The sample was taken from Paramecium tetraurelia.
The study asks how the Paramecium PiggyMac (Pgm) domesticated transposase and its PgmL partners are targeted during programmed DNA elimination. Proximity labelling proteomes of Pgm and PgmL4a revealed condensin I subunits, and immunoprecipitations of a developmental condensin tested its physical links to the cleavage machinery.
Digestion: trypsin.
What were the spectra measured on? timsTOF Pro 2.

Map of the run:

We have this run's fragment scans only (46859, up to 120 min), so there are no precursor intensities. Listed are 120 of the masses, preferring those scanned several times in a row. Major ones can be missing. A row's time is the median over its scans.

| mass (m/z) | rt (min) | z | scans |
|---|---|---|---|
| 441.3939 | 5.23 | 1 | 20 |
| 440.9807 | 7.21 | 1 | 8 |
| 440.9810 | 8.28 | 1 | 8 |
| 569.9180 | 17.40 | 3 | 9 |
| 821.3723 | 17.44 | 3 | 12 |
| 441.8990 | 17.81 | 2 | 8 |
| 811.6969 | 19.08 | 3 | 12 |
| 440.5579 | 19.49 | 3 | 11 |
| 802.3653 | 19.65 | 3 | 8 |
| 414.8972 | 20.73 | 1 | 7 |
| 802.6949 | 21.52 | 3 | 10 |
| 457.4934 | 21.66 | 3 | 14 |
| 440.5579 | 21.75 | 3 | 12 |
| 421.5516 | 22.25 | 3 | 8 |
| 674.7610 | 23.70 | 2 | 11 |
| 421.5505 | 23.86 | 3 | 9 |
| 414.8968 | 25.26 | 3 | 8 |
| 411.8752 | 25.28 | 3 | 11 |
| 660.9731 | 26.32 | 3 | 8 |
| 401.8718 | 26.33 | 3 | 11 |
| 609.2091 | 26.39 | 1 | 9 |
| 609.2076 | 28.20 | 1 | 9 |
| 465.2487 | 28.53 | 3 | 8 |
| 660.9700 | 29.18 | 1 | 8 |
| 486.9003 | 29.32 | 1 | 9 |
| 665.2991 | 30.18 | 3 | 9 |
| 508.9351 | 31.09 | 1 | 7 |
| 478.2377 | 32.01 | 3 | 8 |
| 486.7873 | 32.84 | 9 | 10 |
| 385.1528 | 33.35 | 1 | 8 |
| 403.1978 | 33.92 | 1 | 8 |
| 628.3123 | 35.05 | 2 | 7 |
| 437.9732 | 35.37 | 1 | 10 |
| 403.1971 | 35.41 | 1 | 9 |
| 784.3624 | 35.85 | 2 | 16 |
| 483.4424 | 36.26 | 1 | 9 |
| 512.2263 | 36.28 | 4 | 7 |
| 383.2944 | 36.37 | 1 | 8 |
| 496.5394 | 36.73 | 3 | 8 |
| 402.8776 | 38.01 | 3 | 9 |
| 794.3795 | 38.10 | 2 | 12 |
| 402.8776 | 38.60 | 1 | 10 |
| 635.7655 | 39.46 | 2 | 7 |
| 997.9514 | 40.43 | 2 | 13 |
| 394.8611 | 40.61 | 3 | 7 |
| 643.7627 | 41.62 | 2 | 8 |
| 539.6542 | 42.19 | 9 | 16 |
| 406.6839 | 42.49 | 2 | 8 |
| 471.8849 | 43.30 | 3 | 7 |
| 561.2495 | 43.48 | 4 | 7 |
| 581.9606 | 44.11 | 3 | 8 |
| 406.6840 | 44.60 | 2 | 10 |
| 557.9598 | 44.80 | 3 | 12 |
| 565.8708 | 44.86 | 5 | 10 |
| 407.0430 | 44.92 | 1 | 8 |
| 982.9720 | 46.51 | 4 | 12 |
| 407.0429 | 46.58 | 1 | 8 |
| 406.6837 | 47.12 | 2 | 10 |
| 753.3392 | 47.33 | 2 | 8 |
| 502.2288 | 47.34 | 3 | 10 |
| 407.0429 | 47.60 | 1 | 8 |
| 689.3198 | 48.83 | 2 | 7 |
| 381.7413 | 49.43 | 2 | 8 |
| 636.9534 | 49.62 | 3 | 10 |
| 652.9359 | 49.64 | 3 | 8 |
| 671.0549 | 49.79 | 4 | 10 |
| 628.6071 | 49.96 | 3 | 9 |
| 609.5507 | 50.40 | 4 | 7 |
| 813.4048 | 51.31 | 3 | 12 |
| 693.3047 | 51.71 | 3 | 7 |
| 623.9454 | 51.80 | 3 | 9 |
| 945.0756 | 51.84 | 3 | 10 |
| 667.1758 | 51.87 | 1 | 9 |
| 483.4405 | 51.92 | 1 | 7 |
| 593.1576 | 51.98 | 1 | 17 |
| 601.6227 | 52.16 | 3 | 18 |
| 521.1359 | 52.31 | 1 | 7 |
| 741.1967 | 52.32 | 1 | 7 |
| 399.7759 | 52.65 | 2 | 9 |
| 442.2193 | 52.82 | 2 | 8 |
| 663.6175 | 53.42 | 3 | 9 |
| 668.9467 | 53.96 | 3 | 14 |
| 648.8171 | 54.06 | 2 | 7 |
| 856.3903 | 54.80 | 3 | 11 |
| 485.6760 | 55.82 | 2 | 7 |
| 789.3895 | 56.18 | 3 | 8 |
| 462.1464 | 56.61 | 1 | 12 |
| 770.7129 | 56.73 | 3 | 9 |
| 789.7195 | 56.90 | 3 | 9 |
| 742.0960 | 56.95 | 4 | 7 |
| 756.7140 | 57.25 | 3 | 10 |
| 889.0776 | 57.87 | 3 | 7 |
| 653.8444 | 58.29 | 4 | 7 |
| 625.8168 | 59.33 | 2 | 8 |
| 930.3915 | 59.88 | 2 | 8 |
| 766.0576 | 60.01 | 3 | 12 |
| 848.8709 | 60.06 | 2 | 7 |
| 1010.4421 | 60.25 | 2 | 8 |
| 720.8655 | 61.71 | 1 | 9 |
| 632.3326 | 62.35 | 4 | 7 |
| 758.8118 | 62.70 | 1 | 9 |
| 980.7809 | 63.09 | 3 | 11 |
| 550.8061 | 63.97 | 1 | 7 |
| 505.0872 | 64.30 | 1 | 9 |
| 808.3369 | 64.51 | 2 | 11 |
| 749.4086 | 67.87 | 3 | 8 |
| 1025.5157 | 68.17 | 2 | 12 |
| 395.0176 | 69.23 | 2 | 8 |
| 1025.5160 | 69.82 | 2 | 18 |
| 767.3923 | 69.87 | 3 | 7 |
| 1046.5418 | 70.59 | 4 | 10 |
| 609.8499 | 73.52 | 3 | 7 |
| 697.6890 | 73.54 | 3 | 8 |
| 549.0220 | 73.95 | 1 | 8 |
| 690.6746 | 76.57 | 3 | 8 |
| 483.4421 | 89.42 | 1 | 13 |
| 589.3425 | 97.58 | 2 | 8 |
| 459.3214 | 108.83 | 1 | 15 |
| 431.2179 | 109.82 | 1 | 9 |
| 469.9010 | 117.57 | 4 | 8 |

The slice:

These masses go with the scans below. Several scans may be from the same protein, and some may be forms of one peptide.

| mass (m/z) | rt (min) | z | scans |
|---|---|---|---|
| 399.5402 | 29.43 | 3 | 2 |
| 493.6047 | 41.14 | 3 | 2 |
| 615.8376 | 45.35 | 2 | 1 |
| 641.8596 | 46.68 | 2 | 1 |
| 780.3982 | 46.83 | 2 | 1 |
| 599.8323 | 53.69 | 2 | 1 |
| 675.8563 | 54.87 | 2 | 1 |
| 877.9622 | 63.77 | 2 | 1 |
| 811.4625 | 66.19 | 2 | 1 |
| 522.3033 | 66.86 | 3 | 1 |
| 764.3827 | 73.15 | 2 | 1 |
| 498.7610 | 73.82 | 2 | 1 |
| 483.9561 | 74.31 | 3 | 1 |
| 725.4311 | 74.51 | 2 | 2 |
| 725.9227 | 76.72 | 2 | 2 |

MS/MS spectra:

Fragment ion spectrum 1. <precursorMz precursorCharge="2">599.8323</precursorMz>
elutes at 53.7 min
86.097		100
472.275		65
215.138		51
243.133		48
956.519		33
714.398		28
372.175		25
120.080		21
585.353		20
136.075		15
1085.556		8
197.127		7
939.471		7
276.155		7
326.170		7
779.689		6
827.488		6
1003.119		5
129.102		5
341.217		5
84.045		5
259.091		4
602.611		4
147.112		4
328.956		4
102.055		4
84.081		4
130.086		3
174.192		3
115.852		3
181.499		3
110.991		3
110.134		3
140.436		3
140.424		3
Annotated peaks:
| m/z | ion |
|---|---|
| 147.112 | y1 +K |
| 276.155 | y2 +E |
| 472.275 | y4 +PV |
| 585.353 | y5 +L |
| 714.398 | y6 +E |
| 827.488 | y7 +I |
| 956.519 | y8 +E |
| 1085.556 | y9 +E |
| 243.133 | b2 +IE |
| 372.175 | b3 +E |
| 129.102 | y1-H2O |
| 130.086 | y1-NH3 |
| 215.138 | a2 |
| 197.127 | internal-PV |
| 259.091 | internal-EE |
| 326.170 | internal-PVE |
| 84.045 | E-H2O immonium |
| 84.081 | K-NH3 immonium |
| 86.097 | L/I immonium |
| 102.055 | E immonium |
Best match: IEEIELPVEK
Confidence in the match: 99%

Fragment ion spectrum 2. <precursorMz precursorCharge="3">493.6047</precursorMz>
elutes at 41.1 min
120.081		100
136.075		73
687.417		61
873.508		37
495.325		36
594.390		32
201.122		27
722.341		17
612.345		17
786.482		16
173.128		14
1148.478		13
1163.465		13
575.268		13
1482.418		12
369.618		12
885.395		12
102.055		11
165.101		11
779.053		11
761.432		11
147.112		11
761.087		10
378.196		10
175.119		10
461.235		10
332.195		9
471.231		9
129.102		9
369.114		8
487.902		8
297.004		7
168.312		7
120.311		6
Annotated peaks:
| m/z | ion |
|---|---|
| 147.112 | y1 +K |
| 332.195 | y3 +NA |
| 461.235 | y4 +E |
| 575.268 | y5 +N |
| 722.341 | y6 +F |
| 885.395 | y7 +Y |
| 495.325 | b5 |
| 594.390 | b6 +V |
| 129.102 | y1-H2O |
| 201.122 | y2-NH3 |
| 102.055 | E immonium |
| 120.081 | F immonium |
| 136.075 | Y immonium |
Best match: KGPLVVYFNENAK
Confidence in the match: 99%

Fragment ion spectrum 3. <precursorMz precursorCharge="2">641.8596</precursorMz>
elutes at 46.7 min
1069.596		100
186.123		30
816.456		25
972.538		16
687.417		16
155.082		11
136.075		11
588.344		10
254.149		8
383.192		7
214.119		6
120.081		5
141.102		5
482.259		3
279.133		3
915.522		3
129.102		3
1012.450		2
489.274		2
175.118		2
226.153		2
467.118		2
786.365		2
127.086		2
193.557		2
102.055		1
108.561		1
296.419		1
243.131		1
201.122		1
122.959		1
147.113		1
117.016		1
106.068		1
Annotated peaks:
| m/z | ion |
|---|---|
| 175.118 | y1 +R |
| 489.274 | y4 +NVT |
| 588.344 | y5 +V |
| 687.417 | y6 +V |
| 816.456 | y7 +E |
| 915.522 | y8 +V |
| 972.538 | y9 +G |
| 1069.596 | y10 +P |
| 214.119 | b2 +NV |
| 186.123 | a2 |
| 127.086 | internal-PG-CO |
| 155.082 | internal-PG |
| 201.122 | internal-VT |
| 254.149 | internal-VPG |
| 383.192 | internal-PGVE |
| 482.259 | internal-PGVEV |
| 102.055 | E immonium |
Best match: NVPGVEVVNVTR
Confidence in the match: 99%

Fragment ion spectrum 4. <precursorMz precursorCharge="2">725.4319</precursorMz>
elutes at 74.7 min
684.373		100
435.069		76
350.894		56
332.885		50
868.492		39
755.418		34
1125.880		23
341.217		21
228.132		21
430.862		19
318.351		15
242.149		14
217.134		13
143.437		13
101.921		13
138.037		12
Annotated peaks:
| m/z | ion |
|---|---|
| 684.373 | y7 |
| 868.492 | y9 +LA |
| 228.132 | b2 +LN |
| 341.217 | b3 +L |
| 242.149 | internal-LQ |
Best match: LNLLQLAPGGQLGR
Confidence in the match: 90%

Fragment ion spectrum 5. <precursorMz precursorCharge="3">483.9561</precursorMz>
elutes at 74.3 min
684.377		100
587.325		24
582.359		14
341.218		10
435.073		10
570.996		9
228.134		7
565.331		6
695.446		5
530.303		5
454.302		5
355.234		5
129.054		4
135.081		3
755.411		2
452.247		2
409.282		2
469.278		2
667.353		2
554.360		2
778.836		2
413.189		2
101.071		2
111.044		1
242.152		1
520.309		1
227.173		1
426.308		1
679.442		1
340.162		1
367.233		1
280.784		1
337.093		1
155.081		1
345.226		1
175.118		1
The same neutral mass as scan 4, in a different charge state and at about the same time. Shared peaks include scan 4's b2, b3 and y7.
Annotated peaks:
| m/z | ion |
|---|---|
| 175.118 | y1 +R |
| 345.226 | y3 +LG |
| 530.303 | y5 +GQ |
| 587.325 | y6 +G |
| 684.377 | y7 +P |
| 755.411 | y8 +A |
| 228.134 | b2 +LN |
| 341.218 | b3 +L |
| 454.302 | b4 +L |
| 582.359 | b5 +Q |
| 695.446 | b6 +L |
| 667.353 | y7-NH3 |
| 565.331 | b5-NH3 |
| 426.308 | a4 |
| 155.081 | internal-PG |
| 227.173 | internal-LL |
| 242.152 | internal-LQ |
| 340.162 | internal-PGGQ |
| 355.234 | internal-LLQ |
| 469.278 | internal-NLLQ |
| 101.071 | Q immonium |
Best match: LNLLQLAPGGQLGR
Confidence in the match: 99%

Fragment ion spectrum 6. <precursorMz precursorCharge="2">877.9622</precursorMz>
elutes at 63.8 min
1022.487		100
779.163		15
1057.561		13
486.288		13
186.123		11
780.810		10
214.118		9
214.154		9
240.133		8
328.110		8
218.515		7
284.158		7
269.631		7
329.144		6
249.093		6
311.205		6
Annotated peaks:
| m/z | ion |
|---|---|
| 486.288 | y4 |
| 1057.561 | y9 |
| 214.118 | b2 +NV |
| 329.144 | b3 +D |
| 186.123 | a2 |
Best match: NVDQLQTVIEEPELK
Confidence in the match: 90%

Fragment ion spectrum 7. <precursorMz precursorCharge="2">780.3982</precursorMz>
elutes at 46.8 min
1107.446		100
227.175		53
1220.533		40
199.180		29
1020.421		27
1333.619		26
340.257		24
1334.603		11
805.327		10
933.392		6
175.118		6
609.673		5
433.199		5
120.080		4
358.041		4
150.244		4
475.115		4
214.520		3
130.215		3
Annotated peaks:
| m/z | ion |
|---|---|
| 175.118 | y1 +R |
| 433.199 | y3 +EE |
| 805.327 | y6 +QED |
| 933.392 | y7 +Q |
| 1020.421 | y8 +S |
| 1107.446 | y9 +S |
| 1220.533 | y10 +L |
| 1333.619 | y11 +L |
| 227.175 | b2 +LI |
| 340.257 | b3 +L |
| 199.180 | a2 |
Best match: LILLSSQQEDEER
Confidence in the match: 99%

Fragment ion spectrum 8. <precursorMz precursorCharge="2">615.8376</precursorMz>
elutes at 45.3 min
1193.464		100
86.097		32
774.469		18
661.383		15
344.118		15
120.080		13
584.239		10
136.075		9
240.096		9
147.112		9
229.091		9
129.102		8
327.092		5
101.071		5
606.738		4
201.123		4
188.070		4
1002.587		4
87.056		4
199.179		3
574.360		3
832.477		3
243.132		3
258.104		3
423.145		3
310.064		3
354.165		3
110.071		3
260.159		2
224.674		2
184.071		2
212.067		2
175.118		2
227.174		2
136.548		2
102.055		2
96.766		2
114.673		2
Annotated peaks:
| m/z | ion |
|---|---|
| 147.112 | y1 +K |
| 574.360 | y6 |
| 661.383 | y7 +S |
| 774.469 | y8 +I |
| 1002.587 | y10 +DI |
| 229.091 | b2 +NN |
| 344.118 | b3 +D |
| 129.102 | y1-H2O |
| 212.067 | b2-NH3 |
| 327.092 | b3-NH3 |
| 87.056 | a1 |
| 86.097 | L/I immonium |
Best match: NNDIISGSIAVK
Confidence in the match: 99%

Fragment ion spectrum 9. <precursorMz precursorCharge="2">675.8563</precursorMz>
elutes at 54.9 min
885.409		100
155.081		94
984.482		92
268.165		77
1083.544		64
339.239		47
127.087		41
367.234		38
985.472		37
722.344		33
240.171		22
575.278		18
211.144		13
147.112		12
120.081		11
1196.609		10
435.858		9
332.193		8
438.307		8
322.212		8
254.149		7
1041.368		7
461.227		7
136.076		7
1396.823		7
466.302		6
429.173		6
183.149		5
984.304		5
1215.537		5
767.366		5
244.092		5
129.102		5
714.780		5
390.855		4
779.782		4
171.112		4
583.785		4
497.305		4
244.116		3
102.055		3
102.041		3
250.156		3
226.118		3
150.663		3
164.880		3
Relative to scan 2, the neutral mass is about 128.09 Da lighter. The peaks in common include scan 2's y1, y3, y5, y6 and y7. Moved by the same mass: that scan's b5 to 367.234 (b4 here), b6 to 466.302 (b5 here).
Annotated peaks:
| m/z | ion |
|---|---|
| 147.112 | y1 +K |
| 332.193 | y3 +NA |
| 575.278 | y5 +NE |
| 722.344 | y6 +F |
| 885.409 | y7 +Y |
| 984.482 | y8 +V |
| 1083.544 | y9 +V |
| 155.081 | b2 +GP |
| 268.165 | b3 +L |
| 367.234 | b4 +V |
| 466.302 | b5 +V |
| 129.102 | y1-H2O |
| 250.156 | b3-H2O |
| 127.087 | a2 |
| 240.171 | a3 |
| 339.239 | a4 |
| 438.307 | a5 |
| 183.149 | internal-PL-CO |
| 211.144 | internal-PL |
| 244.092 | internal-NE |
| 429.173 | internal-NENA |
| 102.055 | E immonium |
| 120.081 | F immonium |
| 136.076 | Y immonium |
Best match: GPLVVYFNENAK
Confidence in the match: 99%

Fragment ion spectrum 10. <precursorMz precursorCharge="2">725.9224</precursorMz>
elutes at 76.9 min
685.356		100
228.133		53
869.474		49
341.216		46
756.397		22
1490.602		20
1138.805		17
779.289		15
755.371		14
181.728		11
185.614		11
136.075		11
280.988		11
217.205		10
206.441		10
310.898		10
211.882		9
Relative to scan 4, the neutral mass is about 0.98 Da heavier. Shared peaks include scan 4's b2 and b3. Moved by the same mass: that scan's y7 to 685.356, y9 to 869.474.
Annotated peaks:
| m/z | ion |
|---|---|
| 685.356 | y7 |
| 756.397 | y8 +A |
| 869.474 | y9 +L |
| 228.133 | b2 +LN |
| 341.216 | b3 +L |
Best match: LNLLQLAPGGQ(+0.98)LGR
Confidence in the match: 80%
Lower-ranked matches: none of these (prob. 20%)

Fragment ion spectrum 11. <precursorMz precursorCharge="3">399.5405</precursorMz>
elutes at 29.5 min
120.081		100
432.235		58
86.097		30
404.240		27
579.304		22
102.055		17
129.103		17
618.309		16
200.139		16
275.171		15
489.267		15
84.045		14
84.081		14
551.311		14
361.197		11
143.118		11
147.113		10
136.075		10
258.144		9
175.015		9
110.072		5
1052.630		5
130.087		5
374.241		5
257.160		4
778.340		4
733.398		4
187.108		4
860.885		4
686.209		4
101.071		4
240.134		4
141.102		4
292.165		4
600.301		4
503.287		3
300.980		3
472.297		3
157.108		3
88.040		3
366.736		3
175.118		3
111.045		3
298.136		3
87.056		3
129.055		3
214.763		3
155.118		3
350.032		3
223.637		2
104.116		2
Annotated peaks:
| m/z | ion |
|---|---|
| 147.113 | y1 +K |
| 275.171 | y2 +Q |
| 374.241 | y3 +V |
| 489.267 | y4 +D |
| 618.309 | y5 +E |
| 361.197 | b3 +RFG |
| 432.235 | b4 +A |
| 579.304 | b5 +F |
| 129.103 | y1-H2O |
| 130.087 | y1-NH3 |
| 257.160 | y2-H2O |
| 258.144 | y2-NH3 |
| 600.301 | y5-H2O |
| 404.240 | a4 |
| 551.311 | a5 |
| 84.045 | E-H2O immonium |
| 84.081 | K-NH3 immonium |
| 88.040 | D immonium |
| 101.071 | Q immonium |
| 102.055 | E immonium |
| 120.081 | F immonium |
Best match: RFGAFEDVQK
Confidence in the match: 99%

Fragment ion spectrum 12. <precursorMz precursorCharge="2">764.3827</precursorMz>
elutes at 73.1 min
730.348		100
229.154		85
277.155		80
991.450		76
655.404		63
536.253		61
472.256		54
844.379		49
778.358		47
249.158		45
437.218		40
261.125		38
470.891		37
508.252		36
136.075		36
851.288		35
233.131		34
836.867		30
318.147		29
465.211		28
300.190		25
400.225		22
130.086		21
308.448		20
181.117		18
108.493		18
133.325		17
Annotated peaks:
| m/z | ion |
|---|---|
| 730.348 | y6 |
| 844.379 | y7 +N |
| 991.450 | y8 +F |
| 277.155 | b2 +YI |
| 249.158 | a2 |
| 472.256 | internal-LFNP |
| 136.075 | Y immonium |
Best match: YIFLFNPTDQNR
Confidence in the match: 90%

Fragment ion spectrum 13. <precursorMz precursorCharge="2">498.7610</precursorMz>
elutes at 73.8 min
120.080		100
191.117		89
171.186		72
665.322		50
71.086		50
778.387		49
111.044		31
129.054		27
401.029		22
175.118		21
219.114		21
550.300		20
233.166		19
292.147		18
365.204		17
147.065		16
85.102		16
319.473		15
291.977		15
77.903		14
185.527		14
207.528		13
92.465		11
Annotated peaks:
| m/z | ion |
|---|---|
| 175.118 | y1 +R |
| 550.300 | y4 +DFL |
| 665.322 | y5 +D |
| 219.114 | b2 +AF |
| 191.117 | a2 |
| 120.080 | F immonium |
Best match: AFIDDFLR
Confidence in the match: 99%

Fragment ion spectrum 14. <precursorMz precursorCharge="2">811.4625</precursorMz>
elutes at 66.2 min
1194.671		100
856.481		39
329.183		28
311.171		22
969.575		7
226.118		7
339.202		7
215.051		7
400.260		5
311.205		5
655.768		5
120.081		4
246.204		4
Annotated peaks:
| m/z | ion |
|---|---|
| 856.481 | y7 |
| 969.575 | y8 +I |
| 1194.671 | y10 +PQ |
| 329.183 | b3 +ISQ |
| 311.171 | b3-H2O |
| 226.118 | internal-PQ |
| 339.202 | internal-PQI |
Best match: ISQVPQIPLVVED(+57.02)K
Confidence in the match: 20%
Lower-ranked matches: ISQVPQIPLVVE(+57.02)DK (prob. 15%); none of these (prob. 65%)
The peaks do not settle the modification site.

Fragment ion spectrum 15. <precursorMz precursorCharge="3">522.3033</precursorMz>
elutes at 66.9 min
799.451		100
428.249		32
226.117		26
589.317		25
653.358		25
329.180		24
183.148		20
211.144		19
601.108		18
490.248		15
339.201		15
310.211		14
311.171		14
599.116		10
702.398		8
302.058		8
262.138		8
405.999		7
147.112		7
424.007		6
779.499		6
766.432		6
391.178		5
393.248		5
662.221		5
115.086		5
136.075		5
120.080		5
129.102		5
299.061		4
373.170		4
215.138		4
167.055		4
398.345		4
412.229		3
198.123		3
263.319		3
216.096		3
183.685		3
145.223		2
Annotated peaks:
| m/z | ion |
|---|---|
| 147.112 | y1 +K |
| 262.138 | y2 +D |
| 391.178 | y3 +E |
| 490.248 | y4 +V |
| 589.317 | y5 +V |
| 702.398 | y6 +L |
| 799.451 | y7 +P |
| 329.180 | b3 +ISQ |
| 428.249 | b4 +V |
| 653.358 | b6 +PQ |
| 129.102 | y1-H2O |
| 373.170 | y3-H2O |
| 311.171 | b3-H2O |
| 183.148 | internal-IP-CO |
| 198.123 | internal-PQ-CO |
| 211.144 | internal-IP |
| 216.096 | internal-SQ |
| 226.117 | internal-PQ |
| 310.211 | internal-PLV |
| 339.201 | internal-PQI |
Best match: ISQVPQIPLVVEDK
Confidence in the match: 99%

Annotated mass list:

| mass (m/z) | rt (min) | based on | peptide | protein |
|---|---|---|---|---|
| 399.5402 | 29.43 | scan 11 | RFGAFEDVQK | Large ribosomal subunit protein uL4 (Q3SEA6) |
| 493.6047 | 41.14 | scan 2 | KGPLVVYFNENAK | Large ribosomal subunit protein uL4 (Q3SEA6) |
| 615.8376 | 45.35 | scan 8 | NNDIISGSIAVK | Protein arginine N-methyltransferase domain-containing protein (A0EBG4) |
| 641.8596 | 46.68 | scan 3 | NVPGVEVVNVTR | Large ribosomal subunit protein uL4 (Q3SEA6) |
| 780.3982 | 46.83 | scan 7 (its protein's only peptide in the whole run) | LILLSSQQEDEER | TRUD domain-containing protein (A0BVU8) (rests on one peptide) |
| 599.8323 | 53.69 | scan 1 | IEEIELPVEK | Protein arginine N-methyltransferase domain-containing protein (A0EBG4) |
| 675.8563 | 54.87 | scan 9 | GPLVVYFNENAK | Large ribosomal subunit protein uL4 (Q3SEA6) |
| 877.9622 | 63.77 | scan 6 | NVDQLQTVIEEPELK | Glycoside hydrolase family 13 N-terminal domain-containing protein (A0BFG5) |
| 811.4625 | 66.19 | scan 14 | ISQVPQIPLVVED(+57.02)K (only a guess) | Large ribosomal subunit protein uL4 (Q3SEA6), if the peptide is right |
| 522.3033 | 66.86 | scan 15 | ISQVPQIPLVVEDK | Large ribosomal subunit protein uL4 (Q3SEA6) |
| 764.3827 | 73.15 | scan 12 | YIFLFNPTDQNR | Glycoside hydrolase family 13 N-terminal domain-containing protein (A0BFG5) |
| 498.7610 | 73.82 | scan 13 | AFIDDFLR | Ribosomal protein S16 (A0BD97) |
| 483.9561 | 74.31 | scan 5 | LNLLQLAPGGQLGR | Large ribosomal subunit protein uL4 (Q3SEA6) |
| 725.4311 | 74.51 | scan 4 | LNLLQLAPGGQLGR | Large ribosomal subunit protein uL4 (Q3SEA6) |
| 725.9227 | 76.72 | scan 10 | LNLLQLAPGGQ(+0.98)LGR (uncertain) | Large ribosomal subunit protein uL4 (Q3SEA6), if the peptide is right |

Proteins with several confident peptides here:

- Scans 1 and 8: 2 peptides of Protein arginine N-methyltransferase domain-containing protein (GSPATT00025365001, A0EBG4). These scans cover residues 134-143 and 315-326 of its 359 residues.
- Scans 2, 3, 4, 5, 9, 11 and 15: 6 peptides of Large ribosomal subunit protein uL4 (GSPATT00023827001, Q3SEA6). These scans cover residues 145-158, 174-183, 206-218 and 225-250 of its 406 residues. Scans 10 and 14 may belong here too.
- Scans 6 and 12: 2 peptides of Glycoside hydrolase family 13 N-terminal domain-containing protein (GSPATT00028317001, A0BFG5). These scans cover residues 41-55 and 436-447 of its 487 residues.